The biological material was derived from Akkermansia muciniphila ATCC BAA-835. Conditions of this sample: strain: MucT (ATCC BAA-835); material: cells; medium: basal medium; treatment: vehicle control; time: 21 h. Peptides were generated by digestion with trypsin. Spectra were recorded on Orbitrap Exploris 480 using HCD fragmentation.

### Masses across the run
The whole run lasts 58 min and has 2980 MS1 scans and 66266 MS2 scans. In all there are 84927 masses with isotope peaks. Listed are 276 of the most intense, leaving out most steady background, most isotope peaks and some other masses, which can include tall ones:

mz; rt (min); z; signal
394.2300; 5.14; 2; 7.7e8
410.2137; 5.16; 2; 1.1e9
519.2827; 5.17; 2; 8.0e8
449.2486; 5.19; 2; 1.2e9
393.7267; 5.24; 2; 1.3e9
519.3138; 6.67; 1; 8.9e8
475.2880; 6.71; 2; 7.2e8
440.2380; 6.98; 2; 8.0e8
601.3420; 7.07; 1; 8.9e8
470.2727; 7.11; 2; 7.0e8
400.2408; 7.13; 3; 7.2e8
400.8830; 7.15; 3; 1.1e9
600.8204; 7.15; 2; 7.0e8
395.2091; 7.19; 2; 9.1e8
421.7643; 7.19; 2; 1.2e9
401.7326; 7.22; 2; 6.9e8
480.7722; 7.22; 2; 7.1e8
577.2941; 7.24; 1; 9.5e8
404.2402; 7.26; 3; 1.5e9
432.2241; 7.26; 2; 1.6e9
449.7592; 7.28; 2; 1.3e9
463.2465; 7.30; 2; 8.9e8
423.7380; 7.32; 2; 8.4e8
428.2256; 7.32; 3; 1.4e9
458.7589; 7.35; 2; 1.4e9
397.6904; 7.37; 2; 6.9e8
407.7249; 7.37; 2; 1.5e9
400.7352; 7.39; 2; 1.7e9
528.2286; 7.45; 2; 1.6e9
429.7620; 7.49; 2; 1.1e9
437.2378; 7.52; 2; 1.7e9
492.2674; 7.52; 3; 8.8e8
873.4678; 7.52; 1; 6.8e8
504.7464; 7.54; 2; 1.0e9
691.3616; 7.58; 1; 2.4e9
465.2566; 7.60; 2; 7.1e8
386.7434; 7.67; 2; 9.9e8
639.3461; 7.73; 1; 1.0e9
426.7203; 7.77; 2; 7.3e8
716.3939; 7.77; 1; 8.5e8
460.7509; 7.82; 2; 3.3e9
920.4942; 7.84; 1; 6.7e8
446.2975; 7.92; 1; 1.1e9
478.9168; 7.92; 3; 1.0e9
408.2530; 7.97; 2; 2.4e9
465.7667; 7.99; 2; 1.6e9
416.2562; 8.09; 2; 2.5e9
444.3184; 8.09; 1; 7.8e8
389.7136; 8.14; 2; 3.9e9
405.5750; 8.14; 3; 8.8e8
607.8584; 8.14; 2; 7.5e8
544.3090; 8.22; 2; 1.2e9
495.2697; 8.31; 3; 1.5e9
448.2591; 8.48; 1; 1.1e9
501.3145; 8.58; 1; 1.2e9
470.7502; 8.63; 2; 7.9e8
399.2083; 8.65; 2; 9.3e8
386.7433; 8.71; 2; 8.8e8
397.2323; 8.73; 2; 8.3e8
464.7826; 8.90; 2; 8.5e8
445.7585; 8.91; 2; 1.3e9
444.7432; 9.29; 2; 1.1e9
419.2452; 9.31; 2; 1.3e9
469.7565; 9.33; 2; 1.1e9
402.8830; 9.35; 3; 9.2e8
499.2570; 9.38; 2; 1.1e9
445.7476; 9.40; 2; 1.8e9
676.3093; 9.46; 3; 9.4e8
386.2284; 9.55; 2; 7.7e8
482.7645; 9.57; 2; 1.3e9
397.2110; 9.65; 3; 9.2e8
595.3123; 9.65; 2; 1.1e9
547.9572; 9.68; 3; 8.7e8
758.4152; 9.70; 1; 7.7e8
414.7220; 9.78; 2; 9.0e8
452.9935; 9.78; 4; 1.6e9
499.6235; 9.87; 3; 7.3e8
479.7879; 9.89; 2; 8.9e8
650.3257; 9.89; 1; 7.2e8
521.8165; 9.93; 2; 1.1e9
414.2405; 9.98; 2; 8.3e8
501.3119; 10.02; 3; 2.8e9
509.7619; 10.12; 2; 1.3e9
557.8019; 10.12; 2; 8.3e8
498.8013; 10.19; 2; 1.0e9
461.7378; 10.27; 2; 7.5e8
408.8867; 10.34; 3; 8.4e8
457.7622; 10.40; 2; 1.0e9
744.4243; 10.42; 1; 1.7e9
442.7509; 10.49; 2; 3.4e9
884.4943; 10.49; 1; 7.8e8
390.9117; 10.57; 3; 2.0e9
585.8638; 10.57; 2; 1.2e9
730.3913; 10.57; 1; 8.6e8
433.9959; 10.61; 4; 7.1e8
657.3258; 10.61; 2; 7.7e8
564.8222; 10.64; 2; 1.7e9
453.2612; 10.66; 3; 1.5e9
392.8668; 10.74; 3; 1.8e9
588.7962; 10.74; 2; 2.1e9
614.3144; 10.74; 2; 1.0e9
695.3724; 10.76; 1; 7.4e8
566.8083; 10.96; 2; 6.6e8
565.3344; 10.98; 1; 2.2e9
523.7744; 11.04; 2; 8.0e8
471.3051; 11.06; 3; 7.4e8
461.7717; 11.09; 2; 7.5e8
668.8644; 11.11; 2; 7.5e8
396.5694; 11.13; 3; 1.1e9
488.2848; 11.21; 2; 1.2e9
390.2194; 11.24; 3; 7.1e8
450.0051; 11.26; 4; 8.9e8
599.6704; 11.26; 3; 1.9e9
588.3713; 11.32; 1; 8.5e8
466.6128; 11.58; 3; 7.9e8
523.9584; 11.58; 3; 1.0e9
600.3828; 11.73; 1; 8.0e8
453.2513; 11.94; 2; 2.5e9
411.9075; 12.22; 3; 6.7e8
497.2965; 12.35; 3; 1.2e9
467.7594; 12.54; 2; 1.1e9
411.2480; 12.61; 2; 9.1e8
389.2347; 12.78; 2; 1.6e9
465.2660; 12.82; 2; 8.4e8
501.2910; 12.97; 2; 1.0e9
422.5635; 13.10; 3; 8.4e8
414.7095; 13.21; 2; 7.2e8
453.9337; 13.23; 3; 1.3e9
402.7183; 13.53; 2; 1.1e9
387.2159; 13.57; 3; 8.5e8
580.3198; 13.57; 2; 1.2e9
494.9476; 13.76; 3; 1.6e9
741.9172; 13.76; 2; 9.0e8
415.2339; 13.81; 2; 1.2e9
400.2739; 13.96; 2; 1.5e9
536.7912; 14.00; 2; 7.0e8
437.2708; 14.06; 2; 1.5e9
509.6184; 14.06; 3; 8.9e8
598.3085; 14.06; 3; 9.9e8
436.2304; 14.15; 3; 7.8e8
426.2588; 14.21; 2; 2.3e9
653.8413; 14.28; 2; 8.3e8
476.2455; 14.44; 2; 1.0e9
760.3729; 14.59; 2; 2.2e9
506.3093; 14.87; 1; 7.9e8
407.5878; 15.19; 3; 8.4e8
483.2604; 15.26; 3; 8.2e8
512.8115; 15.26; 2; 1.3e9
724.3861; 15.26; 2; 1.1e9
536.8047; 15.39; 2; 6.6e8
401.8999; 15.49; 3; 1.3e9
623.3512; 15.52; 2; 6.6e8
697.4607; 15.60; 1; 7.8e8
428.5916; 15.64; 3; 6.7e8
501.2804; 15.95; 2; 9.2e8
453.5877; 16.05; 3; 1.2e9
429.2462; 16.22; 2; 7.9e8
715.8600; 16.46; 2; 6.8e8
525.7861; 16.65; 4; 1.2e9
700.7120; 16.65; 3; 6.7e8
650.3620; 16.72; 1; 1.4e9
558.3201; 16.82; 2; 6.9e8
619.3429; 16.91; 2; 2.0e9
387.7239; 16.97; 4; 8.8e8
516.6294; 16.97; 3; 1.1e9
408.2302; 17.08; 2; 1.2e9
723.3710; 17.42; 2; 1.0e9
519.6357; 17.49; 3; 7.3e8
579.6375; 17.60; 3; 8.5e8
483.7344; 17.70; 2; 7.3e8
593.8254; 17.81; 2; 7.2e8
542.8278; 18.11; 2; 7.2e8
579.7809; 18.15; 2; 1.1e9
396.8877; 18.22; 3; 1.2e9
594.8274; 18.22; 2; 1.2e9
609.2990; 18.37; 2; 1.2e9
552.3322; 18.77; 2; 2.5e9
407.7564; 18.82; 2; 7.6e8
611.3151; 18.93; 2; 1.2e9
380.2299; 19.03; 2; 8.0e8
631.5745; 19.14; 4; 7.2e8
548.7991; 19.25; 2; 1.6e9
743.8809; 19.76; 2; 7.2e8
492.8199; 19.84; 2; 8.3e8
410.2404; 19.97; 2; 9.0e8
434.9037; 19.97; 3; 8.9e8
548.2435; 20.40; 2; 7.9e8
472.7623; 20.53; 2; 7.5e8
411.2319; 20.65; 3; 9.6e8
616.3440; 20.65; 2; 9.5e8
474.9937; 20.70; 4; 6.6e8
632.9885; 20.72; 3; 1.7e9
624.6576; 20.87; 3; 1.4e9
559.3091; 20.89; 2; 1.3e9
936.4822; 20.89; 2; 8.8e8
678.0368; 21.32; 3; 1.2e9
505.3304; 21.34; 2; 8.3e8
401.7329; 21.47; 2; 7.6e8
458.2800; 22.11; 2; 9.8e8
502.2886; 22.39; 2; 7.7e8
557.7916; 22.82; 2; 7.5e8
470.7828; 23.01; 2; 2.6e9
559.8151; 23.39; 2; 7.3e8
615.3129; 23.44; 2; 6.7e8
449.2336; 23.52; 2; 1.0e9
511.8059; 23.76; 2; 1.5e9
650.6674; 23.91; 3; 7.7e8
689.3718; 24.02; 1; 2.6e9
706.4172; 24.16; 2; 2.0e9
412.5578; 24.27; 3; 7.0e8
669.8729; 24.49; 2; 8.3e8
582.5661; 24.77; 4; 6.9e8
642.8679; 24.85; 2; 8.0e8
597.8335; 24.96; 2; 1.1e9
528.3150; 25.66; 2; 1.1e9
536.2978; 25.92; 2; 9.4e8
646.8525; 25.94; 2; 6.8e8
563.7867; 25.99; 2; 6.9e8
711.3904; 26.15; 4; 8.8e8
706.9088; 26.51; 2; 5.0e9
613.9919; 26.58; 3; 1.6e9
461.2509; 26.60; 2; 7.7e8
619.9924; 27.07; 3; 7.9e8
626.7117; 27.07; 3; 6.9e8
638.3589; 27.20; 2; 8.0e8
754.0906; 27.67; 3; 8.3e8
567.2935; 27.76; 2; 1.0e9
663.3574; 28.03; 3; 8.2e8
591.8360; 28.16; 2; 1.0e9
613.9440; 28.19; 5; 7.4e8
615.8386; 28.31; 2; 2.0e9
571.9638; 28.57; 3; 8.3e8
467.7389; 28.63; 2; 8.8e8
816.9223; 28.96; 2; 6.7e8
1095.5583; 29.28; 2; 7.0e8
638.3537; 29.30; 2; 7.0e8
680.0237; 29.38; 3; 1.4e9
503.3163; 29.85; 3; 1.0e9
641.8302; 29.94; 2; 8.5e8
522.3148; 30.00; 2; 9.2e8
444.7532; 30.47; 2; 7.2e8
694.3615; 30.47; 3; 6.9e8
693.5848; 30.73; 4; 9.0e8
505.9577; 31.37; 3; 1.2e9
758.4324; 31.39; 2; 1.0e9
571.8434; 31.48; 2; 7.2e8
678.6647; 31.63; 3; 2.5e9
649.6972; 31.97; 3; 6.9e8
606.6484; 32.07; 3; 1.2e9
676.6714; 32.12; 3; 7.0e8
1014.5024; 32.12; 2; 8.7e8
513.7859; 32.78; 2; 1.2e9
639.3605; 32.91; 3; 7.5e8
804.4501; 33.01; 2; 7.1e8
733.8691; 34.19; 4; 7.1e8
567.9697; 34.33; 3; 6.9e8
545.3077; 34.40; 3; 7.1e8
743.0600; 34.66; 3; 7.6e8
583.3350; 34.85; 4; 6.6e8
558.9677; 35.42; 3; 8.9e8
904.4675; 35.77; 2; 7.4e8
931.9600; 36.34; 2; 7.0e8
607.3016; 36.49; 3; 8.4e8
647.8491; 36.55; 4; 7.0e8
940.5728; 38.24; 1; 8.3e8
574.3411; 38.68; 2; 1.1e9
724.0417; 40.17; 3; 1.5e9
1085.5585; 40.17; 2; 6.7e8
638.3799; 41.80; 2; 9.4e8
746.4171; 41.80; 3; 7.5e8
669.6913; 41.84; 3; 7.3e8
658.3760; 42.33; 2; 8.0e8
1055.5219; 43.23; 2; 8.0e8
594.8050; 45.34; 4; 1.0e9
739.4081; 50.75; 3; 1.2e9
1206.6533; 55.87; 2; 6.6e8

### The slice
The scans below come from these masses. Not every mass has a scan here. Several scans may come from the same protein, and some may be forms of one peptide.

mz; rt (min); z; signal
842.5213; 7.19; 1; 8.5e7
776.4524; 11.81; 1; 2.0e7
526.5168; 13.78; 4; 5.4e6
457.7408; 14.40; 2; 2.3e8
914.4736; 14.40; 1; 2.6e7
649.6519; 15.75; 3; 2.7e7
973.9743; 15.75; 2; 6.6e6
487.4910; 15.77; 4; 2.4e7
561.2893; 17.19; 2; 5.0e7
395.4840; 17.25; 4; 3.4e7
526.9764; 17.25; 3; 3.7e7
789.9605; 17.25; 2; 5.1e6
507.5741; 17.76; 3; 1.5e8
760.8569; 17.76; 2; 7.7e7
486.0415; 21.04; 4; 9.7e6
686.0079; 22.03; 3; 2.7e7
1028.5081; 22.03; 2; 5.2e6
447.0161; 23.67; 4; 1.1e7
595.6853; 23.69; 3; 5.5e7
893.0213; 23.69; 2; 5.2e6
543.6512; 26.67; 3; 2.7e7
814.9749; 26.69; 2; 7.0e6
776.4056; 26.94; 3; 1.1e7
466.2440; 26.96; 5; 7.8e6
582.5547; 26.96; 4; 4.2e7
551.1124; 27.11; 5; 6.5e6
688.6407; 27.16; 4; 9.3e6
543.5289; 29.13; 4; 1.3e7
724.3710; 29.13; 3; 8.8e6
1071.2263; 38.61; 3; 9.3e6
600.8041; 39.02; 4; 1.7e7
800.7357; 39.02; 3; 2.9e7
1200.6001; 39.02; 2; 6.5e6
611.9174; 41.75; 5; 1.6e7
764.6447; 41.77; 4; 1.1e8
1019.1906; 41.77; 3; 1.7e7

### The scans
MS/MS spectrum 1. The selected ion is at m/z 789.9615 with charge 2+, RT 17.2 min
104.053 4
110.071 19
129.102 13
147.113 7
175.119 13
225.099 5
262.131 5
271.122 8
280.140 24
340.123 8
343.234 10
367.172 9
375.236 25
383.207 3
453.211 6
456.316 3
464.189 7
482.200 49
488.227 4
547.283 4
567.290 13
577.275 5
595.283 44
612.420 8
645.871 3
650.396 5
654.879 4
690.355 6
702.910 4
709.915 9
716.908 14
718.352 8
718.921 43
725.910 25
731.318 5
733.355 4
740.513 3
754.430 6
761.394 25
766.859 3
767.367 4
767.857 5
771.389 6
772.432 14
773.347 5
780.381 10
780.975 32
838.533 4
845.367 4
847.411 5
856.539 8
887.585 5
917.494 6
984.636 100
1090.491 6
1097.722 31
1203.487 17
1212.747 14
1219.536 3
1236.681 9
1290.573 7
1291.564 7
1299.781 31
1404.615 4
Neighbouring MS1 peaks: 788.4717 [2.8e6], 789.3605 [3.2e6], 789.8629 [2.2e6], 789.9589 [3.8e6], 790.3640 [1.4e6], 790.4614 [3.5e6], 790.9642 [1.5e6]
Proposed sequence: AAHSDIPFKRLPVK
Reliability: confident, 99%
What each peak is: [(110.071, "imm H"), (129.102, "y1-H2O"), (147.113, "y1"), (225.099, "internal-HS"), (262.131, "b3-H2O"), (280.140, "b3"), (340.123, "internal-HSD"), (343.234, "y3"), (367.172, "b4"), (453.211, "internal-HSDI"), (456.316, "y4"), (464.189, "b5-H2O"), (482.200, "b5"), (567.290, "a6"), (577.275, "b6-H2O"), (595.283, "b6"), (612.420, "y5"), (650.396, "y11++"), (709.915, "y12-H2O++"), (716.908, "b13++"), (718.921, "y12++"), (740.513, "y6"), (887.585, "y7"), (984.636, "y8"), (1097.722, "y9"), (1212.747, "y10"), (1236.681, "b11"), (1299.781, "y11")]

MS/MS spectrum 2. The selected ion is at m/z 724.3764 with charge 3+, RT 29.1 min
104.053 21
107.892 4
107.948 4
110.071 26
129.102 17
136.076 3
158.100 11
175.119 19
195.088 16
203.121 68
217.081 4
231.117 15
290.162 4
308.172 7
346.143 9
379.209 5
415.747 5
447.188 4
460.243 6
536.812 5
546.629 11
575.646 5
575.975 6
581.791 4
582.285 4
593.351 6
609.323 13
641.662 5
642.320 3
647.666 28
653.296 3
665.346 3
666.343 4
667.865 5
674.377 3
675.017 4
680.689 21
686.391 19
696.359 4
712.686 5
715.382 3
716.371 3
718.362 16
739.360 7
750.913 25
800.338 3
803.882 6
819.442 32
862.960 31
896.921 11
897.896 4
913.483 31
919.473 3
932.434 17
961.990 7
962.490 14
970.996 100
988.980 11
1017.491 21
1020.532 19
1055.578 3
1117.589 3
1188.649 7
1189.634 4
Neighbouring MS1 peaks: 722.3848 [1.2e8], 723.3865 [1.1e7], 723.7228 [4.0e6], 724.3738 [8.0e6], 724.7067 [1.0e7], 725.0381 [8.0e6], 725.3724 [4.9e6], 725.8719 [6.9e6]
Proposed sequence: MVDTSHEWIIERTGIVER
Reliability: fairly confident, 90%
What each peak is: [(104.053, "imm M"), (110.071, "imm H"), (175.119, "y1"), (203.121, "a2"), (217.081, "internal-DT"), (231.117, "b2"), (346.143, "b3"), (415.747, "y7++"), (447.188, "b4"), (536.812, "y9++"), (593.351, "y10++"), (609.323, "y15+++"), (647.666, "y16+++"), (674.377, "y6"), (680.689, "y17+++"), (686.391, "y11++"), (718.362, "parent-H2O+++"), (750.913, "y12++"), (819.442, "y13++"), (862.960, "y14++"), (913.483, "y15++"), (961.990, "y16-H2O++"), (962.490, "y16-NH3++"), (970.996, "y16++"), (1020.532, "y17++"), (1055.578, "y9-NH3")]

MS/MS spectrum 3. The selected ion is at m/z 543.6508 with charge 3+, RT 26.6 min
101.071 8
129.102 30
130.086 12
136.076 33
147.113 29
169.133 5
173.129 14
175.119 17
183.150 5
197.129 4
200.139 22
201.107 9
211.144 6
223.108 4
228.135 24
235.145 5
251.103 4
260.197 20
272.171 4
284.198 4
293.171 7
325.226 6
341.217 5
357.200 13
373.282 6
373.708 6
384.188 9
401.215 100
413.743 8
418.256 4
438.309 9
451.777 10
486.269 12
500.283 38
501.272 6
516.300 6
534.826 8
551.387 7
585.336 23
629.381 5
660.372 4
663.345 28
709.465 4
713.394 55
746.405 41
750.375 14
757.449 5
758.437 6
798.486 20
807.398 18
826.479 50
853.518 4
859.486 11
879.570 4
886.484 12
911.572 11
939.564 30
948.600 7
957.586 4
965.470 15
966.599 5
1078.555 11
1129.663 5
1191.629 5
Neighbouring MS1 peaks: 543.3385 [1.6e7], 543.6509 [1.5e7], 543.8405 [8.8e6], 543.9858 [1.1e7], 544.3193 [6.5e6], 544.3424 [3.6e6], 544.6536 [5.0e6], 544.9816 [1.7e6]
Proposed sequence: LPVKIIGTGSYVPER
Reliability: confident, 99%
What each peak is: [(136.076, "imm Y"), (175.119, "y1"), (183.150, "a2"), (201.107, "y3++"), (211.144, "b2"), (284.198, "internal-IIG"), (325.226, "internal-PVK"), (384.188, "y3-NH3"), (401.215, "y3"), (438.309, "b4"), (500.283, "y4"), (551.387, "b5"), (660.372, "y12++"), (663.345, "y5"), (750.375, "y6"), (758.437, "y14++"), (807.398, "y7"), (879.570, "b9"), (948.600, "b10-H2O"), (965.470, "y9"), (966.599, "b10"), (1078.555, "y10"), (1129.663, "b11"), (1191.629, "y11")]
Probably co-isolated: RDTLVQLLK (2+, m/z 543.34): y1 147.113, y2 260.197, y3 373.282, b4 486.269, b5 585.336, b6 713.394, b7 826.479, b8 939.564

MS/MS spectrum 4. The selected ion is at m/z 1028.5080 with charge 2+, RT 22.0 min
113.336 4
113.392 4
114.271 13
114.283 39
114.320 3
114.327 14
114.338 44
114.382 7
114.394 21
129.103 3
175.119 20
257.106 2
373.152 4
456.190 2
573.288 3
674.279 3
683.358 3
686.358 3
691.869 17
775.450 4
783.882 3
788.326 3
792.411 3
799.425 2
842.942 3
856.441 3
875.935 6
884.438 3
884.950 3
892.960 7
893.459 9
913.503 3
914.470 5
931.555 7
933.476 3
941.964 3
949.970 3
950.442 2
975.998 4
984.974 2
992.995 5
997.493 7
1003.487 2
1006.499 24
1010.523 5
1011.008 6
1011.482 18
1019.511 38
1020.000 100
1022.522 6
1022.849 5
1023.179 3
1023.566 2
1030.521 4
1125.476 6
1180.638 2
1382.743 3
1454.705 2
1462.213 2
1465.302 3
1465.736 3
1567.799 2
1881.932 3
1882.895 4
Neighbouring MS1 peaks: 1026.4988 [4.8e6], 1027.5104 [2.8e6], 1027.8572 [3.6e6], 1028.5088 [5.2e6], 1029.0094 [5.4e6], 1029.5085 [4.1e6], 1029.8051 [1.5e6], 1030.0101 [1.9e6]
Proposed sequence: C[Propionamide]PTTAENAHERLATLAMR
Reliability: leaning, 70%
What each peak is: [(175.119, "y1"), (373.152, "b3"), (456.190, "b4-H2O"), (674.279, "b6"), (683.358, "y12-NH3++"), (691.869, "y12++"), (775.450, "y7"), (783.882, "b14++"), (788.326, "b7"), (875.935, "b16++"), (884.438, "y16-NH3++"), (892.960, "y16++"), (893.459, "y16++ 13C"), (931.555, "y8"), (1019.511, "parent-H2O++"), (1020.000, "parent-NH3++"), (1125.476, "b10"), (1180.638, "y10-NH3"), (1382.743, "y12"), (1881.932, "b17")]

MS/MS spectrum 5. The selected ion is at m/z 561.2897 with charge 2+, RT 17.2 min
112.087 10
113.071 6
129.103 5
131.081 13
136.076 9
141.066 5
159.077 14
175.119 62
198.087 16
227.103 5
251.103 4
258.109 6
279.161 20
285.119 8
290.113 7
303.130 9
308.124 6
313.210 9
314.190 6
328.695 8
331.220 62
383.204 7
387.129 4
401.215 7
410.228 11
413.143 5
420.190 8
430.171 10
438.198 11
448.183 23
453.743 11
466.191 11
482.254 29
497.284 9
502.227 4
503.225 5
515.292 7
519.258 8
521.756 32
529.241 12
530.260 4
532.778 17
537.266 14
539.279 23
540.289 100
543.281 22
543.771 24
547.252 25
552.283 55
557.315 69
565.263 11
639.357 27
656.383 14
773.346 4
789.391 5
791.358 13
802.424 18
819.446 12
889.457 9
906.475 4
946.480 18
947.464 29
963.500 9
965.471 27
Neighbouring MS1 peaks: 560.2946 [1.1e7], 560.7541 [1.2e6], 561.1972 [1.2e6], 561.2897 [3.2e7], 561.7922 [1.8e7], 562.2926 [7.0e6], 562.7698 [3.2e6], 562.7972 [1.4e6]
Proposed sequence: GTGSYVPERR
Reliability: confident, 99%
What each peak is: [(112.087, "imm R-NH3"), (131.081, "a2"), (136.076, "imm Y"), (141.066, "b2-H2O"), (159.077, "b2"), (175.119, "y1"), (198.087, "b3-H2O"), (227.103, "internal-PE"), (251.103, "internal-SY"), (285.119, "b4-H2O"), (290.113, "internal-GSY-H2O"), (303.130, "b4"), (308.124, "internal-GSY"), (313.210, "y2-H2O"), (314.190, "y2-NH3"), (328.695, "y5++"), (331.220, "y2"), (383.204, "internal-PER"), (410.228, "y6++"), (438.198, "a5"), (448.183, "b5-H2O"), (453.743, "y7++"), (466.191, "b5"), (482.254, "y8++"), (532.778, "y9++"), (537.266, "a6"), (540.289, "y4-NH3"), (547.252, "b6-H2O"), (552.283, "parent-H2O++"), (557.315, "y4"), (565.263, "b6"), (639.357, "y5-NH3"), (656.383, "y5"), (773.346, "b8-H2O"), (791.358, "b8"), (802.424, "y6-NH3"), (819.446, "y6"), (889.457, "y7-NH3"), (906.475, "y7"), (946.480, "y8-NH3"), (947.464, "b9"), (963.500, "y8")]

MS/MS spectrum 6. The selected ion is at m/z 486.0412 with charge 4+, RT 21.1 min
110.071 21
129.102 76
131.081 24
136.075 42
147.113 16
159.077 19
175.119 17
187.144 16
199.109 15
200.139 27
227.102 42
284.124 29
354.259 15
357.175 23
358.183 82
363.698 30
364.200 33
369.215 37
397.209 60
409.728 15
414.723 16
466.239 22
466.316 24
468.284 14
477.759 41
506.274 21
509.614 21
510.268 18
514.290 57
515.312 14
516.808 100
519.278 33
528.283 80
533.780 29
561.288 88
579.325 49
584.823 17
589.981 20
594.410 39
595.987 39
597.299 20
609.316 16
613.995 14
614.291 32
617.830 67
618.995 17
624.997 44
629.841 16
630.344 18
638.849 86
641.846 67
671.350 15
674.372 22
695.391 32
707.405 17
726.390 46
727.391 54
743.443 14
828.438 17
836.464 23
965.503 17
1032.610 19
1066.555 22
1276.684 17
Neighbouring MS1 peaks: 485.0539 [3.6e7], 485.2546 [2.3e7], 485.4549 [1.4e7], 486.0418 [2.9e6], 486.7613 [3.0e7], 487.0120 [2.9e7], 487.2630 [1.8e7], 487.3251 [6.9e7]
Proposed sequence: RLPVKIIGTGSYVPERR
Reliability: fairly confident, 90%
What each peak is: [(136.075, "imm Y"), (175.119, "y1"), (466.316, "b4"), (561.288, "y10++"), (594.410, "b5"), (609.316, "y11-NH3++"), (617.830, "y11++"), (674.372, "y12++")]
Probably co-isolated: ASGTTHLPLTEEKIQYR (4+, m/z 486.76): b2 159.077, y3 466.239, y4 579.325, y6 836.464, y7 965.503, y8 1066.555, y10 1276.684

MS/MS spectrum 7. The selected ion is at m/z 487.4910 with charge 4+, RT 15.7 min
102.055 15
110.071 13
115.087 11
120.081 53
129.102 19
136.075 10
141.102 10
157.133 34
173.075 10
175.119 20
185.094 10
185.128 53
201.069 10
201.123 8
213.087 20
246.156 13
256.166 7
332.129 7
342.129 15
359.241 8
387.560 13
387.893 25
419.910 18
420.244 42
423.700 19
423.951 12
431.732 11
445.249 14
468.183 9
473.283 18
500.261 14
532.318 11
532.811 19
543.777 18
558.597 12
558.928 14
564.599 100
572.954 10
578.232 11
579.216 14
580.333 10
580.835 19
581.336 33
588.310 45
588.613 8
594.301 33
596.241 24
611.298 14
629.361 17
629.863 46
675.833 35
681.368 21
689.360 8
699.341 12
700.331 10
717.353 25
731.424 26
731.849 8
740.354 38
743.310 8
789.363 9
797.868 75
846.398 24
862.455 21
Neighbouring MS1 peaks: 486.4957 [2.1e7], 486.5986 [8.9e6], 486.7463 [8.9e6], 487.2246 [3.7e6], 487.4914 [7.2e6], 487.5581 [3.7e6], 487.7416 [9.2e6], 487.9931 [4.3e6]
Proposed sequence: IAAPDEYTSHMGTKAAQR
Reliability: confident, 99%
What each peak is: [(102.055, "imm E"), (110.071, "imm H"), (136.075, "imm Y"), (157.133, "a2"), (175.119, "y1"), (185.128, "b2"), (213.087, "internal-PD"), (256.166, "b3"), (342.129, "internal-PDE"), (423.700, "y15++++"), (423.951, "y15++++ 13C"), (431.732, "y8++"), (445.249, "y4"), (500.261, "y9++"), (543.777, "y10++"), (564.599, "y15+++"), (594.301, "y11++"), (675.833, "y12++"), (740.354, "y13++"), (797.868, "y14++"), (846.398, "y15++"), (862.455, "y8")]
Probably co-isolated: QHSDQFEDNLAR (3+, m/z 487.22): y2 246.156, y3 359.241, b4 468.183, y4 473.283, y5 588.310, b5 596.241, y6 717.353, b6 743.310

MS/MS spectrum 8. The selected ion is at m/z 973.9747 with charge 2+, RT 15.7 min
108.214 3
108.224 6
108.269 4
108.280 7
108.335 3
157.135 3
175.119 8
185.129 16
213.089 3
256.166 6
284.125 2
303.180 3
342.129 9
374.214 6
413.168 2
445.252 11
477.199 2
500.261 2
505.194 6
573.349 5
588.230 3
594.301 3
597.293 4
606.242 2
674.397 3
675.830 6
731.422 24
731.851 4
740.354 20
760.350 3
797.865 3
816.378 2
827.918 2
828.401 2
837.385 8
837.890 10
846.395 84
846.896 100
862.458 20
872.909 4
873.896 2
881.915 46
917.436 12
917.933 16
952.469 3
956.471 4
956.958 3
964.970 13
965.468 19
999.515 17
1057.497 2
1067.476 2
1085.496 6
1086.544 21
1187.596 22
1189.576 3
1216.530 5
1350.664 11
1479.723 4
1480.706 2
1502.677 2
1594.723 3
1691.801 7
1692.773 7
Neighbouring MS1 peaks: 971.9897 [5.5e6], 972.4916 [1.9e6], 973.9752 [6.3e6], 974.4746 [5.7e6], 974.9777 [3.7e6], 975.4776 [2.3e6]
Same neutral mass as scan 7, in a different charge state and at about the same time. Recurring here: that scan's y4, y8, y9++, y11++, y12++, y13++, y14++ and y15++.
Proposed sequence: IAAPDEYTSHMGTKAAQR
Reliability: confident, 99%
What each peak is: [(157.135, "a2"), (175.119, "y1"), (185.129, "b2"), (213.089, "internal-PD"), (256.166, "b3"), (284.125, "internal-APD"), (303.180, "y2"), (342.129, "internal-PDE"), (374.214, "y3"), (413.168, "internal-APDE"), (445.252, "y4"), (500.261, "y9++"), (505.194, "internal-PDEY"), (573.349, "y5"), (594.301, "y11++"), (597.293, "b6"), (606.242, "internal-PDEYT"), (674.397, "y6"), (675.830, "y12++"), (731.422, "y7"), (731.851, "y13-NH3++"), (740.354, "y13++"), (760.350, "b7"), (797.865, "y14++"), (837.385, "y15-H2O++"), (837.890, "y15-NH3++"), (846.395, "y15++"), (846.896, "y15++ 13C"), (862.458, "y8"), (872.909, "y16-H2O++"), (881.915, "y16++"), (917.436, "y17++"), (917.933, "y17++ 13C"), (964.970, "parent-H2O++"), (965.468, "parent-NH3++"), (999.515, "y9"), (1057.497, "a10"), (1067.476, "b10-H2O"), (1085.496, "b10"), (1086.544, "y10"), (1187.596, "y11"), (1216.530, "b11"), (1350.664, "y12"), (1479.723, "y13"), (1502.677, "b14"), (1594.723, "y14"), (1691.801, "y15")]

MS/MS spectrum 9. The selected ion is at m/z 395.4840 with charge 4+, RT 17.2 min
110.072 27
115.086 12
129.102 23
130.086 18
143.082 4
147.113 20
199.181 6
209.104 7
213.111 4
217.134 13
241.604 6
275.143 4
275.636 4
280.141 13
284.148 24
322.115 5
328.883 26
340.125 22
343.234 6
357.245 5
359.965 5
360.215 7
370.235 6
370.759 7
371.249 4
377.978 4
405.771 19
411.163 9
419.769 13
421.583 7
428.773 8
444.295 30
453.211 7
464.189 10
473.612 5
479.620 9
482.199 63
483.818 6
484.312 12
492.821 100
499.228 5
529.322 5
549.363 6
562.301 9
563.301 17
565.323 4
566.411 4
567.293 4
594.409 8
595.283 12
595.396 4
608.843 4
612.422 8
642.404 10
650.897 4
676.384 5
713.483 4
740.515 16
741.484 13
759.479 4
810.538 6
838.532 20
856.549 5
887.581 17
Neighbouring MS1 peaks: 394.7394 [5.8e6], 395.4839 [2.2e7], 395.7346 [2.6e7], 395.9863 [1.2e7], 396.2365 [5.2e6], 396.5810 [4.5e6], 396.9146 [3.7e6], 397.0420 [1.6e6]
Same neutral mass as scan 1, in a different charge state and at about the same time. The peaks in common include scan 1's b3, b5, b6, y1, y3, y5, y6 and y7.
Proposed sequence: AAHSDIPFKRLPVK
Reliability: confident, 99%
What each peak is: [(110.072, "imm H"), (115.086, "a2"), (129.102, "y1-H2O"), (130.086, "y1-NH3"), (143.082, "b2"), (147.113, "y1"), (209.104, "internal-AH"), (241.604, "b5++"), (280.141, "b3"), (322.115, "internal-HSD-H2O"), (328.883, "y8+++"), (340.125, "internal-HSD"), (343.234, "y3"), (359.965, "y12++++"), (360.215, "y12++++ 13C"), (370.759, "y6++"), (411.163, "internal-AHSD"), (444.295, "y7++"), (453.211, "internal-HSDI"), (464.189, "b5-H2O"), (479.620, "y12+++"), (482.199, "b5"), (484.312, "y8-NH3++"), (492.821, "y8++"), (529.322, "internal-PFKR"), (549.363, "y9++"), (562.301, "b10++"), (595.283, "b6"), (595.396, "y5-NH3"), (612.422, "y5"), (642.404, "internal-PFKRL"), (740.515, "y6"), (887.581, "y7")]

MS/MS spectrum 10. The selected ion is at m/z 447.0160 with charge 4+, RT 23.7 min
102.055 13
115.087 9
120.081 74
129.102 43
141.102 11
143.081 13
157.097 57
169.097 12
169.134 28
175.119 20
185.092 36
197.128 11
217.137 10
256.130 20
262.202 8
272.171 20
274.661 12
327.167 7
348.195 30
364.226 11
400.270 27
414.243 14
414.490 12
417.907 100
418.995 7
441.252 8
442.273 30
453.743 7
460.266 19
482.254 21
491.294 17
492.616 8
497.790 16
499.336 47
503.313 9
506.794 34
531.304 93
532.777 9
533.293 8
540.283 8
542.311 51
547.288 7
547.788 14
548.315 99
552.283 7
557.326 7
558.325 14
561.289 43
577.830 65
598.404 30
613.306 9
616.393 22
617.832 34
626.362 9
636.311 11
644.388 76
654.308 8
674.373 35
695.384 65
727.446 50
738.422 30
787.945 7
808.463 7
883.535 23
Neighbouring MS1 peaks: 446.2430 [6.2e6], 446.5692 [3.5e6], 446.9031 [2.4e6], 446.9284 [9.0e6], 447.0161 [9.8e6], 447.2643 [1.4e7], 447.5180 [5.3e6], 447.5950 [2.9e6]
Compared with scan 6, the neutral mass is about 156.10 Da lighter. Shared peaks include scan 6's y1, y10++, y11++ and y12++.
Proposed sequence: LPVKIIGTGSYVPERR
Reliability: confident, 99%
What each peak is: [(102.055, "imm E"), (175.119, "y1"), (453.743, "y7++"), (460.266, "y3"), (482.254, "y8++"), (492.616, "y13+++"), (532.777, "y9++"), (540.283, "y4-NH3"), (552.283, "y10-H2O++"), (561.289, "y10++"), (617.832, "y11++"), (674.373, "y12++"), (738.422, "y13++")]

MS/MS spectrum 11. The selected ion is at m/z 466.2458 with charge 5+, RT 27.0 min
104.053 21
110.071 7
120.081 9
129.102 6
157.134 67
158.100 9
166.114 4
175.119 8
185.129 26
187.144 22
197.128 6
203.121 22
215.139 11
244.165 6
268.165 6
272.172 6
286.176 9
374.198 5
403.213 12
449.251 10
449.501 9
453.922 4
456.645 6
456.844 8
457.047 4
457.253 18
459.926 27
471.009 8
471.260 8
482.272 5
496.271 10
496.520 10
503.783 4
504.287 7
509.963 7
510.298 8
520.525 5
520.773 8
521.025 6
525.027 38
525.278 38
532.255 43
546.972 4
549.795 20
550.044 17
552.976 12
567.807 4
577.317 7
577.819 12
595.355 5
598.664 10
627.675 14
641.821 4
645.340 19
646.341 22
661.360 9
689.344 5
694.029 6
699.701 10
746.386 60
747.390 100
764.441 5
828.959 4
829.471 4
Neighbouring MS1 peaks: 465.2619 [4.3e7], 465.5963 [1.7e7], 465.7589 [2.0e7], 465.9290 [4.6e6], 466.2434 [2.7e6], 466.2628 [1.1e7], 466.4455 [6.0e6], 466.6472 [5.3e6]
Against scan 2, this peptide measures about 156.09 Da heavier. The peaks in common include scan 2's y1. Shifted by that mass, divided by the ion's charge: that scan's y11++ to 764.441 (y12++ here), y12++ to 828.959 (y13++ here), y15+++ to 661.360 (y16+++ here), y16+++ to 699.701 (y17+++ here).
Proposed sequence: MVDTSHEWIIERTGIVERR
Reliability: fairly confident, 90%
What each peak is: [(104.053, "imm M"), (110.071, "imm H"), (166.114, "y2++"), (175.119, "y1"), (203.121, "a2"), (509.963, "y12+++"), (510.298, "y12+++ 13C"), (552.976, "y13+++"), (598.664, "y14+++"), (627.675, "y15+++"), (661.360, "y16+++"), (699.701, "y17+++"), (764.441, "y12++"), (828.959, "y13++")]
Probably co-isolated: AITIEMPR (2+, m/z 465.76): b2 185.129, y2 272.172, b3 286.176, y3 403.213, y4 532.255, y5 645.340, y6 746.386

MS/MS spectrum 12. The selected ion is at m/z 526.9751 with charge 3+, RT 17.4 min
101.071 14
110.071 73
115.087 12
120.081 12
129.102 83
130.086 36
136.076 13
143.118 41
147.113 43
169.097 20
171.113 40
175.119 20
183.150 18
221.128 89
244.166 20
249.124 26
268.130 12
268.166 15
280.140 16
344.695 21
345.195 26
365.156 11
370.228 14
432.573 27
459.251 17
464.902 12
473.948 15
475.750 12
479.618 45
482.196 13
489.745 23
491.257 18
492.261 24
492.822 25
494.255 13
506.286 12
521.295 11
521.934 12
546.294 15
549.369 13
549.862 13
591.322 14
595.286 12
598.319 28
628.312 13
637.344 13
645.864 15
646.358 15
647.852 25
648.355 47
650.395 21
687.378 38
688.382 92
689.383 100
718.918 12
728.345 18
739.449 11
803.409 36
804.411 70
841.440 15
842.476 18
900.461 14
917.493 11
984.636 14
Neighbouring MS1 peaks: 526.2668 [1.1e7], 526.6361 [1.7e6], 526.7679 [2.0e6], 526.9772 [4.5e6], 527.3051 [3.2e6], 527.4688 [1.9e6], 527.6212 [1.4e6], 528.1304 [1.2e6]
Same neutral mass as scan 9, in a different charge state and at about the same time. Recurring here: that scan's b3, b5, b6, y1, y8++, y9++ and y12+++.
Proposed sequence: AAHSDIPFKRLPVK
Reliability: fairly confident, 90%
What each peak is: [(110.071, "imm H"), (115.087, "a2"), (120.081, "imm F"), (129.102, "y1-H2O"), (130.086, "y1-NH3"), (147.113, "y1"), (280.140, "b3"), (479.618, "y12+++"), (482.196, "b5"), (492.822, "y8++"), (521.295, "parent-NH3+++"), (549.369, "y9++"), (595.286, "b6"), (650.395, "y11++"), (718.918, "y12++"), (984.636, "y8")]

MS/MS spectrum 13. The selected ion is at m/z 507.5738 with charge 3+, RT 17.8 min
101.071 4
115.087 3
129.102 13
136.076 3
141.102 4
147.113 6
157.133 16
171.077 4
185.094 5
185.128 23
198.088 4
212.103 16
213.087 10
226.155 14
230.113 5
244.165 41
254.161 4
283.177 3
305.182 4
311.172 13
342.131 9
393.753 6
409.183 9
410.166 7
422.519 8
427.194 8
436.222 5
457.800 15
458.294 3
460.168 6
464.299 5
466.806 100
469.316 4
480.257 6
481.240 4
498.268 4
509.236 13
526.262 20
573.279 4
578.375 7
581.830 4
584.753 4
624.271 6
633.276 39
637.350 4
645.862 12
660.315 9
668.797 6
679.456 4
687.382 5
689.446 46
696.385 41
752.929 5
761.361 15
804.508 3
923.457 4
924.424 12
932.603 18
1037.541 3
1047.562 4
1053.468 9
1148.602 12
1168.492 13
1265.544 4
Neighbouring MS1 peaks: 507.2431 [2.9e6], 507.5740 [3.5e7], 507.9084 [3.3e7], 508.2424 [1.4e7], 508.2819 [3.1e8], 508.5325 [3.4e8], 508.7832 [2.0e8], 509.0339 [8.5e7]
Against scan 8, the neutral mass is about 426.24 Da lighter. Shared peaks include scan 8's b2. Moved by the same mass: scan 8's y5 to 147.113 (y1 here), y7 to 305.182 (y3 here), y8 to 436.222 (y4 here), y9 to 573.279 (y5 here), y10 to 660.315 (y6 here).
Proposed sequence: IAAPDEYTSHMGTK
Reliability: confident, 99%
What each peak is: [(129.102, "y1-H2O"), (136.076, "imm Y"), (147.113, "y1"), (157.133, "a2"), (185.128, "b2"), (305.182, "y3"), (342.131, "internal-PDE"), (422.519, "y11+++"), (436.222, "y4"), (573.279, "y5"), (584.753, "y10++"), (624.271, "y11-H2O++"), (633.276, "y11++"), (660.315, "y6"), (668.797, "y12++"), (761.361, "y7"), (924.424, "y8"), (1053.468, "y9"), (1168.492, "y10"), (1265.544, "y11")]
Probably co-isolated: QSPNVLTQDDPRPLPKPK (4+, m/z 508.28): y2 244.165, b4 427.194, y4 469.316, b5 526.262, y8 932.603

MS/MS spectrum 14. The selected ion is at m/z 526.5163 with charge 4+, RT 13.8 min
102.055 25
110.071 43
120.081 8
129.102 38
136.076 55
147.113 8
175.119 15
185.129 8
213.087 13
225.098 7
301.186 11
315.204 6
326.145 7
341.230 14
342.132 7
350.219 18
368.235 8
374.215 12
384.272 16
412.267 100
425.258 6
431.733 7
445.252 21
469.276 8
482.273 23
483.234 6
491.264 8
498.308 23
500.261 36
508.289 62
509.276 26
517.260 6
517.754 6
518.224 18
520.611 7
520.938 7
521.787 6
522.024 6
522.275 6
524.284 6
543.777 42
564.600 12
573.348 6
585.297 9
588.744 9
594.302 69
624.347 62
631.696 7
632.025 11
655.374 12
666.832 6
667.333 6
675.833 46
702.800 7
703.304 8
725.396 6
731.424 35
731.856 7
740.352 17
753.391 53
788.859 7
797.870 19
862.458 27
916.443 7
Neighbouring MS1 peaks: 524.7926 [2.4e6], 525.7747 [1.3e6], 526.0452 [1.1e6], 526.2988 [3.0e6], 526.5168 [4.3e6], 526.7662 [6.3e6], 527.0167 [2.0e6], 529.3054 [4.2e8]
Relative to scan 7, this peptide measures about 156.10 Da heavier. Shared peaks include scan 7's y8++, y9++, y10++, y11++, y12++, y13++, y14++ and y15+++. Moved by the same mass: scan 7's b2 to 341.230 (b3 here), b3 to 412.267 (b4 here).
Proposed sequence: RIAAPDEYTSHMGTKAAQR
Reliability: confident, 99%
What each peak is: [(102.055, "imm E"), (110.071, "imm H"), (136.076, "imm Y"), (175.119, "y1"), (185.129, "internal-IA"), (213.087, "internal-PD"), (225.098, "internal-SH"), (301.186, "internal-TKA"), (326.145, "internal-TSH"), (341.230, "b3"), (342.132, "internal-PDE"), (374.215, "y3"), (384.272, "a4"), (412.267, "b4"), (431.733, "y8++"), (445.252, "y4"), (500.261, "y9++"), (543.777, "y10++"), (564.600, "y15+++"), (573.348, "y5"), (585.297, "y11-H2O++"), (594.302, "y11++"), (624.347, "b6"), (666.832, "y12-H2O++"), (667.333, "y12-H2O++ 13C"), (675.833, "y12++"), (725.396, "a7"), (731.424, "y7"), (740.352, "y13++"), (753.391, "b7"), (788.859, "y14-H2O++"), (797.870, "y14++"), (862.458, "y8")]

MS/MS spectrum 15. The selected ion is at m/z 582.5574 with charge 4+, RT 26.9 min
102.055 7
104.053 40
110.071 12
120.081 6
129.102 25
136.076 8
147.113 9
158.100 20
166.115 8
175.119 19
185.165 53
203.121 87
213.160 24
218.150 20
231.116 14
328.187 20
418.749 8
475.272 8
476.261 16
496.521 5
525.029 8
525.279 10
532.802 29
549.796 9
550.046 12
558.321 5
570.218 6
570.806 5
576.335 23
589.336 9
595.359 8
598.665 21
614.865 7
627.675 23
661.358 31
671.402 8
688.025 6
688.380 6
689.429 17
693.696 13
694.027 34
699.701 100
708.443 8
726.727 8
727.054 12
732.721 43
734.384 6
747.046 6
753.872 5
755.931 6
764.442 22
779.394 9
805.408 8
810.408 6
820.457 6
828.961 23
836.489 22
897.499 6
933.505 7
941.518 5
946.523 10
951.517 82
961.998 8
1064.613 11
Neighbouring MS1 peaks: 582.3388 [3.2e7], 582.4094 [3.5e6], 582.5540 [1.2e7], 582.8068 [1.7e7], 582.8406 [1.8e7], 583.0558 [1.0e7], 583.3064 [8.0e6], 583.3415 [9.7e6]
The same neutral mass as scan 11, at another charge and at about the same time. Recurring here: that scan's y1, y2++, y12++, y13++, y14+++, y15+++, y16+++ and y17+++.
Proposed sequence: MVDTSHEWIIERTGIVERR
Reliability: confident, 99%
What each peak is: [(102.055, "imm E"), (104.053, "imm M"), (110.071, "imm H"), (166.115, "y2++"), (175.119, "y1"), (203.121, "a2"), (231.116, "b2"), (525.029, "y17++++"), (525.279, "y17++++ 13C"), (549.796, "y18++++"), (550.046, "y18++++ 13C"), (558.321, "y9++"), (598.665, "y14+++"), (614.865, "y10++"), (627.675, "y15+++"), (661.358, "y16+++"), (671.402, "y11++"), (699.701, "y17+++"), (732.721, "y18+++"), (755.931, "y12-NH3++"), (764.442, "y12++"), (820.457, "y13-NH3++"), (828.961, "y13++"), (897.499, "y14++")]
Probably co-isolated: VLDFLTKEAK (2+, m/z 582.34): y1 147.113, b2 213.160, y2 218.150, b3 328.187, y5 576.335, y7 836.489, b8 946.523, y8 951.517

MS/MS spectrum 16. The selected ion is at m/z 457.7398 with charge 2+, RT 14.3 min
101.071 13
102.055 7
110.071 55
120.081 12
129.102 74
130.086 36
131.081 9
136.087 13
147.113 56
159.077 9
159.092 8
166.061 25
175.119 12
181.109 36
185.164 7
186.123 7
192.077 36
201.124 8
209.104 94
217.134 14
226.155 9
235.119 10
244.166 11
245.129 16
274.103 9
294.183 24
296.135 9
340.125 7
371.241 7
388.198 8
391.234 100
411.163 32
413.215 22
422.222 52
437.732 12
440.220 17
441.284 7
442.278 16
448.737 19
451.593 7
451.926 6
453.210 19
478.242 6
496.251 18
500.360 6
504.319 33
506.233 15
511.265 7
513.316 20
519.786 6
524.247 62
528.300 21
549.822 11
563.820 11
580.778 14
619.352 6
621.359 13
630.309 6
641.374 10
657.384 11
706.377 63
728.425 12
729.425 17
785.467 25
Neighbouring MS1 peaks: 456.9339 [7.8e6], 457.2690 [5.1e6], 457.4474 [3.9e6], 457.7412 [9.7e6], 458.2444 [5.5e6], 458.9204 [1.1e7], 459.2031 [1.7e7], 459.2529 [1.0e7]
Proposed sequence: AHSDIPFK
Reliability: confident, 99%
What each peak is: [(110.071, "imm H"), (120.081, "imm F"), (129.102, "y1-H2O"), (130.086, "y1-NH3"), (147.113, "y1"), (181.109, "a2"), (209.104, "b2"), (217.134, "internal-PF-CO"), (245.129, "internal-PF"), (294.183, "y2"), (296.135, "b3"), (340.125, "internal-HSD"), (391.234, "y3"), (411.163, "b4"), (413.215, "y7-H2O++"), (422.222, "y7++"), (448.737, "parent-H2O++"), (453.210, "internal-HSDI"), (496.251, "a5"), (504.319, "y4"), (506.233, "b5-H2O"), (524.247, "b5"), (619.352, "y5"), (706.377, "y6")]

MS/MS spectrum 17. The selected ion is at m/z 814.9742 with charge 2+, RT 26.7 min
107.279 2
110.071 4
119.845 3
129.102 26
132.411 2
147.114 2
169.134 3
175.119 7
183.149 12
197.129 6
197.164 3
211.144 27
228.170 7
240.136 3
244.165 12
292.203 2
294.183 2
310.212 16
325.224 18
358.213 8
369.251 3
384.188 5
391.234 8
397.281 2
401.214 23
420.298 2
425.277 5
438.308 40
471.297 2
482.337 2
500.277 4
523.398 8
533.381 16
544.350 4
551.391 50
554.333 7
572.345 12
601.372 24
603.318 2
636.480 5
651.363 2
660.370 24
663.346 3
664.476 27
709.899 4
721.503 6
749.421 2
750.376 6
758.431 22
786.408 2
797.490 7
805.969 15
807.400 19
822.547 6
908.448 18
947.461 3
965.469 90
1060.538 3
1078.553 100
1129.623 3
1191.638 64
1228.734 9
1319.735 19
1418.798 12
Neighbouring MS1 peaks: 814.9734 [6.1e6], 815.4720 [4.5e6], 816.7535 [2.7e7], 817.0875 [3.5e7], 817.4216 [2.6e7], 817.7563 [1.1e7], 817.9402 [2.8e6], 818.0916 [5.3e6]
The same neutral mass as scan 3, in a different charge state and at about the same time. The peaks in common include that scan's y5, y6, y7, y9, y10, y11, y12++ and y14++.
Proposed sequence: LPVKIIGTGSYVPER
Reliability: confident, 99%
What each peak is: [(169.134, "internal-PV-CO"), (175.119, "y1"), (183.149, "a2"), (197.129, "internal-PV"), (211.144, "b2"), (228.170, "internal-VK"), (292.203, "b3-H2O"), (310.212, "b3"), (325.224, "internal-PVK"), (384.188, "y3-NH3"), (401.214, "y3"), (420.298, "b4-H2O"), (438.308, "b4"), (523.398, "a5"), (533.381, "b5-H2O"), (551.391, "b5"), (636.480, "a6"), (651.363, "y12-H2O++"), (660.370, "y12++"), (663.346, "y5"), (664.476, "b6"), (709.899, "y13++"), (721.503, "b7"), (749.421, "y14-H2O++"), (750.376, "y6"), (758.431, "y14++"), (805.969, "parent-H2O++"), (807.400, "y7"), (822.547, "b8"), (908.448, "y8"), (947.461, "y9-H2O"), (965.469, "y9"), (1060.538, "y10-H2O"), (1078.553, "y10"), (1191.638, "y11"), (1228.734, "b12"), (1319.735, "y12"), (1418.798, "y13")]

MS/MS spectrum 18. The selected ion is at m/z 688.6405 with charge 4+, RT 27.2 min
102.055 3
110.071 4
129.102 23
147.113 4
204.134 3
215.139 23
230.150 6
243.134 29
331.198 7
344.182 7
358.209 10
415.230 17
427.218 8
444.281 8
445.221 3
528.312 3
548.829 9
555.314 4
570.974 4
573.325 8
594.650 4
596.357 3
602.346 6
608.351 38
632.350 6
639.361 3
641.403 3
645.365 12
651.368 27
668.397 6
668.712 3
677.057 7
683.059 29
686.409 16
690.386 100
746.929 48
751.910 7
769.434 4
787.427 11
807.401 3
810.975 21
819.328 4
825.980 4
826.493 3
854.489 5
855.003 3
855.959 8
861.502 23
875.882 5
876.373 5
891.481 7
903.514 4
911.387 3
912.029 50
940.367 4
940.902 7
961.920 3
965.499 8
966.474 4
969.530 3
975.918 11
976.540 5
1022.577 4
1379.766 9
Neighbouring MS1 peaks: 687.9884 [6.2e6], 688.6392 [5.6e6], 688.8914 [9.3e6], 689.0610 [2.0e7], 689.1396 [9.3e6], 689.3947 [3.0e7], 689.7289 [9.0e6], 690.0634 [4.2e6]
Proposed sequence: AAHSDIPFKRLPVKIIGTGSYVPER
Reliability: tentative, 60%
What each peak is: [(102.055, "imm E"), (110.071, "imm H"), (596.357, "b16+++"), (651.368, "y12-H2O++"), (807.401, "y7")]
Probably co-isolated: IETTKIPADRIGELIGPGGK (3+, m/z 689.06): y1 147.113, y2 204.134, b2 243.134, b3 344.182, y4 358.209, y5 415.230, y6 528.312, b5 573.325, b6 686.409, b9 969.530, y14 1379.766

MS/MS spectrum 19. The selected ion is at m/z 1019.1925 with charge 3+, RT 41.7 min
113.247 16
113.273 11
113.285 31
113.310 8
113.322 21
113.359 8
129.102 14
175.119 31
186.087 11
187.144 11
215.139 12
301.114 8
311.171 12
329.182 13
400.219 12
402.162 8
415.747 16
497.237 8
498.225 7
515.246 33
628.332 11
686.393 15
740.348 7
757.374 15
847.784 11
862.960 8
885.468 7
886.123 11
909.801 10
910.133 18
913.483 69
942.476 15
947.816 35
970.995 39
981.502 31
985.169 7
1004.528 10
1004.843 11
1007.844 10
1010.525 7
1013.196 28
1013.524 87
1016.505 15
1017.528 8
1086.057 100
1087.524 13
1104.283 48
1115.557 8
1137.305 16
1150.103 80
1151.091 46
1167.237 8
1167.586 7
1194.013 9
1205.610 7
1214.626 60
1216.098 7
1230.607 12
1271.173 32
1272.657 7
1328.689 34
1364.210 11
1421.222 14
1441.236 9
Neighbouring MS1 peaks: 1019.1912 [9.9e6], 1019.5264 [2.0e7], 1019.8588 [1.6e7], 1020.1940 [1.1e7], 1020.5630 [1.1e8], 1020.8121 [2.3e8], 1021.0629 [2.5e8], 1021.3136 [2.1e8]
Compared with scan 2, this peptide measures about 884.45 Da heavier. Shared peaks include scan 2's y1, y7++, y11++, y14++, y15++ and y16++. Shifted by that mass: that scan's b3 to 1230.607 (b11 here).
Proposed sequence: LTNADLEKMVDTSHEWIIERTGIVER
Reliability: confident, 99%
What each peak is: [(175.119, "y1"), (186.087, "internal-NA"), (187.144, "a2"), (215.139, "b2"), (301.114, "internal-NAD"), (311.171, "b3-H2O"), (329.182, "b3"), (400.219, "b4"), (402.162, "internal-TNAD"), (415.747, "y7++"), (497.237, "b5-H2O"), (498.225, "b5-NH3"), (515.246, "b5"), (628.332, "b6"), (686.393, "y11++"), (740.348, "b7-NH3"), (757.374, "b7"), (862.960, "y14++"), (885.468, "b8"), (909.801, "y23+++"), (910.133, "y23+++ 13C"), (913.483, "y15++"), (947.816, "y24+++"), (970.995, "y16++"), (981.502, "y25+++"), (1013.196, "parent-H2O+++"), (1013.524, "parent-NH3+++"), (1016.505, "b9"), (1086.057, "y18++"), (1150.103, "y19++"), (1205.610, "y20-H2O++"), (1214.626, "y20++"), (1230.607, "b11"), (1271.173, "y21++"), (1328.689, "y22++"), (1364.210, "y23++"), (1421.222, "y24++"), (1441.236, "b25++")]

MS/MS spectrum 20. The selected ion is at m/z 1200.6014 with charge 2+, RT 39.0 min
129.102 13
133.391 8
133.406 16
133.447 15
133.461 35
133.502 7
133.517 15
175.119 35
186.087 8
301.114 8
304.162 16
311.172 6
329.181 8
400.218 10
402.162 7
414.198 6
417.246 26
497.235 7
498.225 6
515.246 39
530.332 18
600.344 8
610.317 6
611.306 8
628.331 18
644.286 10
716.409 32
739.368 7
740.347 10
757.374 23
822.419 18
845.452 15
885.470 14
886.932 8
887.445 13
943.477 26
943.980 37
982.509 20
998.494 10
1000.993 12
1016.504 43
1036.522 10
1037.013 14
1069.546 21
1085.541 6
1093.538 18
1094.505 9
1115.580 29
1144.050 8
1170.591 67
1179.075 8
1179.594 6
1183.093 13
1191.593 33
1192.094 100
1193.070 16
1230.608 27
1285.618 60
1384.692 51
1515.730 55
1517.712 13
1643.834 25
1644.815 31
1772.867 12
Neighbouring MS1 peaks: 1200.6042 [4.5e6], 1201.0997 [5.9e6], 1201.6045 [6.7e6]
Relative to scan 19, the neutral mass is about 655.37 Da lighter. The peaks in common include that scan's b4, b5, b6, b7, b8, b9, b11 and y1. Shifted by that mass, divided by the ion's charge: that scan's y19++ to 822.419 (y13++ here), y20++ to 886.932 (y14++ here), y21++ to 943.477 (y15++ here), y22++ to 1000.993 (y16++ here), y23++ to 1036.522 (y17++ here).
Proposed sequence: LTNADLEKMVDTSHEWIIER
Reliability: confident, 99%
What each peak is: [(175.119, "y1"), (186.087, "internal-NA"), (301.114, "internal-NAD"), (304.162, "y2"), (311.172, "b3-H2O"), (329.181, "b3"), (400.218, "b4"), (402.162, "internal-TNAD"), (414.198, "internal-NADL"), (417.246, "y3"), (497.235, "b5-H2O"), (498.225, "b5-NH3"), (515.246, "b5"), (530.332, "y4"), (610.317, "b6-H2O"), (611.306, "b6-NH3"), (628.331, "b6"), (716.409, "y5"), (739.368, "b7-H2O"), (740.347, "b7-NH3"), (757.374, "b7"), (822.419, "y13++"), (845.452, "y6"), (885.470, "b8"), (886.932, "y14++"), (943.477, "y15++"), (943.980, "y15++ 13C"), (982.509, "y7"), (998.494, "b9-H2O"), (1000.993, "y16++"), (1016.504, "b9"), (1036.522, "y17++"), (1069.546, "y8"), (1093.538, "y18++"), (1115.580, "b10"), (1144.050, "y19++"), (1170.591, "y9"), (1191.593, "parent-H2O++"), (1192.094, "parent-NH3++"), (1230.608, "b11"), (1285.618, "y10"), (1384.692, "y11"), (1515.730, "y12"), (1643.834, "y13"), (1772.867, "y14")]

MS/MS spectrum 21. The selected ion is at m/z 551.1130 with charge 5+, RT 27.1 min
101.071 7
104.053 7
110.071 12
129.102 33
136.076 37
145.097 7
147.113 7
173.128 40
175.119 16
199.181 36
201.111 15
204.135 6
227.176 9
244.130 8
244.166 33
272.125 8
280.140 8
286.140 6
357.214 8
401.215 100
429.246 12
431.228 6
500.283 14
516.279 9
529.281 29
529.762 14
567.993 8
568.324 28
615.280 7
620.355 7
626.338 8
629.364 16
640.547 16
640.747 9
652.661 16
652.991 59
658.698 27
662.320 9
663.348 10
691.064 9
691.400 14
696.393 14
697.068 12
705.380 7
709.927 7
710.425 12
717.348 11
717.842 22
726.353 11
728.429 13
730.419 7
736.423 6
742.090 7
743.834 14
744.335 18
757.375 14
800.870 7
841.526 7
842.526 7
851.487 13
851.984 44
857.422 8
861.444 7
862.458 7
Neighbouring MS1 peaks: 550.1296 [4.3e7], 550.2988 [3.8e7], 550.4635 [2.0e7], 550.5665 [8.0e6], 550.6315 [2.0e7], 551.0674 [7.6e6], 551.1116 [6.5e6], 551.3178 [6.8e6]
Compared with scan 17, the neutral mass is about 1122.59 Da heavier. The peaks in common include scan 17's y1, y3 and y5.
Proposed sequence: AAHSDIPFKRLPVKIIGTGSYVPER
Reliability: tentative, 60%
What each peak is: [(110.071, "imm H"), (136.076, "imm Y"), (175.119, "y1"), (201.111, "y3++"), (280.140, "b3"), (401.215, "y3"), (500.283, "y4"), (663.348, "y5"), (697.068, "b20+++")]
Probably co-isolated: LLDGVPEKSGAYKLVISPQGK (4+, m/z 550.57): y1 147.113, y2 204.135, b2 227.176, y4 429.246, y5 516.279, y6 629.364, y7 728.429

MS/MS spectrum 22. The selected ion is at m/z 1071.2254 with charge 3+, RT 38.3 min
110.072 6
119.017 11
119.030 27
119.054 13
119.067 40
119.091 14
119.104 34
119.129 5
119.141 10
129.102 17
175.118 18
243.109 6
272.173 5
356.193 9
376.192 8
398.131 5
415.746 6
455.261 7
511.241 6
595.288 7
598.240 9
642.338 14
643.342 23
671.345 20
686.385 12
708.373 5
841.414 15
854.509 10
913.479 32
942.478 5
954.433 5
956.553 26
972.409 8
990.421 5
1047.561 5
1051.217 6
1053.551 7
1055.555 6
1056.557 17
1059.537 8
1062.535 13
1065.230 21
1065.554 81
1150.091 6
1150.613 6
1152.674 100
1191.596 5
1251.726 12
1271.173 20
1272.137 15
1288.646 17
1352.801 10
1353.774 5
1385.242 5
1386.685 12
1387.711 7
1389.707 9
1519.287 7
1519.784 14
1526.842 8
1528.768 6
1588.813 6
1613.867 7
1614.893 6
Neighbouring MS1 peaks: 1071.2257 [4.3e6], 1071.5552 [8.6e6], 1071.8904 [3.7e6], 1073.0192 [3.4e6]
Against scan 19, this peptide measures about 156.10 Da heavier. Recurring here: scan 19's y1, y7++, y11++, y19++ and y21++. Moved by the same mass, divided by the ion's charge: that scan's b5 to 671.345 (b6 here), b7 to 913.479 (b8 here), b11 to 1386.685 (b12 here), b25++ to 1519.287 (b26++ here).
Proposed sequence: RLTNADLEKMVDTSHEWIIERTGIVER
Reliability: tentative, 60%
What each peak is: [(110.072, "imm H"), (175.118, "y1"), (415.746, "y7++"), (671.345, "b6"), (686.385, "y11++"), (913.479, "b8"), (1065.230, "parent-H2O+++"), (1065.554, "parent-NH3+++"), (1150.091, "y19++"), (1191.596, "b20++"), (1271.173, "y21++"), (1353.774, "y11-H2O"), (1386.685, "b12"), (1519.287, "b26++"), (1519.784, "y26-NH3++")]
Probably co-isolated: NAGIVVAKTPAQMGAALAEAMK (2+, m/z 1071.58): b3 243.109, b4 356.193, b5 455.261, b9 854.509, y13 1288.646, y16 1588.813

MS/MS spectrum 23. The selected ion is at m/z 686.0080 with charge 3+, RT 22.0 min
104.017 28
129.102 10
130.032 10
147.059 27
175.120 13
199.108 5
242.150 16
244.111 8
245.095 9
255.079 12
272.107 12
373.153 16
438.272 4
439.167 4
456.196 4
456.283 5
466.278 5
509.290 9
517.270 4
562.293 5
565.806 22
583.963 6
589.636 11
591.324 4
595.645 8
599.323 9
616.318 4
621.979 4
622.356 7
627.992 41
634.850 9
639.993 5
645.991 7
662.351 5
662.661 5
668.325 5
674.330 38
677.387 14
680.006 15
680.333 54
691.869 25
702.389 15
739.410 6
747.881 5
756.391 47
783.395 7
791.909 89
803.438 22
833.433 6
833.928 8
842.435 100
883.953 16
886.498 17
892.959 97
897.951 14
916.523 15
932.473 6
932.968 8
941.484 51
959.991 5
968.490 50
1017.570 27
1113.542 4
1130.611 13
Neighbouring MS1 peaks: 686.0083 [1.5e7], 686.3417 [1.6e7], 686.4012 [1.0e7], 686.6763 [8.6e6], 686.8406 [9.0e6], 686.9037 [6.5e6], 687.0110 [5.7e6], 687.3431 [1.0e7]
Proposed sequence: C[Propionamide]PTTAENAHERLATLAMR
Reliability: fairly confident, 90%
What each peak is: [(147.059, "a1"), (175.120, "y1"), (199.108, "internal-PT"), (244.111, "a2"), (272.107, "b2"), (373.153, "b3"), (456.196, "b4-H2O"), (466.278, "y8++"), (591.324, "y5"), (595.645, "y16+++"), (599.323, "y10++"), (627.992, "y17+++"), (634.850, "y11++"), (680.006, "parent-H2O+++"), (680.333, "parent-NH3+++"), (691.869, "y12++"), (747.881, "y13-NH3++"), (756.391, "y13++"), (783.395, "y14-NH3++"), (791.909, "y14++"), (833.433, "y15-H2O++"), (833.928, "y15-NH3++"), (842.435, "y15++"), (883.953, "y16-H2O++"), (892.959, "y16++"), (932.473, "y17-H2O++"), (932.968, "y17-NH3++"), (941.484, "y17++")]

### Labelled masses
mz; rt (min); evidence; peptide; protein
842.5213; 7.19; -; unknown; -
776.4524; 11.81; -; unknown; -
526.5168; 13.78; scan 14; RIAAPDEYTSHMGTKAAQR; fabH
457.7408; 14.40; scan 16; AHSDIPFK; fabH
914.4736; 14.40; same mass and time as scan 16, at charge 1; AHSDIPFK; fabH
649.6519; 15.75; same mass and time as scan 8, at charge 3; IAAPDEYTSHMGTKAAQR; fabH
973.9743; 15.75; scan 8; IAAPDEYTSHMGTKAAQR; fabH
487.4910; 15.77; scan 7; IAAPDEYTSHMGTKAAQR; fabH
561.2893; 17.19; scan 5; GTGSYVPERR; fabH
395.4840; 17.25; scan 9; AAHSDIPFKRLPVK; fabH
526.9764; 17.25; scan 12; AAHSDIPFKRLPVK; fabH
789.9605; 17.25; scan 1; AAHSDIPFKRLPVK; fabH
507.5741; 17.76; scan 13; IAAPDEYTSHMGTK; fabH
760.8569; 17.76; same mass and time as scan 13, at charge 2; IAAPDEYTSHMGTK; fabH
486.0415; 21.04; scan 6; RLPVKIIGTGSYVPERR; fabH
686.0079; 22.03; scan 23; C[Propionamide]PTTAENAHERLATLAMR; fabH
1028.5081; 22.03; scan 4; C[Propionamide]PTTAENAHERLATLAMR (uncertain); fabH, if the peptide is right
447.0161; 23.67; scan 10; LPVKIIGTGSYVPERR; fabH
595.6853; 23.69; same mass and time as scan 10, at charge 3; LPVKIIGTGSYVPERR; fabH
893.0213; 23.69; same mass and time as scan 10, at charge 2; LPVKIIGTGSYVPERR; fabH
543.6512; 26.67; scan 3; LPVKIIGTGSYVPER; fabH
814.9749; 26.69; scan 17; LPVKIIGTGSYVPER; fabH
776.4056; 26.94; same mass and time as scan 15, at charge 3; MVDTSHEWIIERTGIVERR; fabH
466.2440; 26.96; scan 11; MVDTSHEWIIERTGIVERR; fabH
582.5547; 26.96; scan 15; MVDTSHEWIIERTGIVERR; fabH
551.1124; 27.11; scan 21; AAHSDIPFKRLPVKIIGTGSYVPER (uncertain); fabH, if the peptide is right
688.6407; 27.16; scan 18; AAHSDIPFKRLPVKIIGTGSYVPER (uncertain); fabH, if the peptide is right
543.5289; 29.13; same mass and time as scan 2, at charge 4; MVDTSHEWIIERTGIVER; fabH
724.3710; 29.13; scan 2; MVDTSHEWIIERTGIVER; fabH
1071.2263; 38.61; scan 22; RLTNADLEKMVDTSHEWIIERTGIVER (uncertain); fabH, if the peptide is right
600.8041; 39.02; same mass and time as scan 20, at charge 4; LTNADLEKMVDTSHEWIIER; fabH
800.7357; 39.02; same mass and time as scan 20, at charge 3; LTNADLEKMVDTSHEWIIER; fabH
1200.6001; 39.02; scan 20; LTNADLEKMVDTSHEWIIER; fabH
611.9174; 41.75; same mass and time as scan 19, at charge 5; LTNADLEKMVDTSHEWIIERTGIVER; fabH
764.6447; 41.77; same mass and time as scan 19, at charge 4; LTNADLEKMVDTSHEWIIERTGIVER; fabH
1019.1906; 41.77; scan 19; LTNADLEKMVDTSHEWIIERTGIVER; fabH

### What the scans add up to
- Scans 1, 2, 3, 5, 6, 7, 8, 9, 10, 11, 12, 13, 14, 15, 16, 17, 19, 20 and 23: 14 peptides of Beta-ketoacyl-[acyl-carrier-protein] synthase III (fabH, B2UPJ0). These scans cover residues 2-72 and 213-230 of its 339 residues. Scans 4, 18, 21 and 22 may belong here too.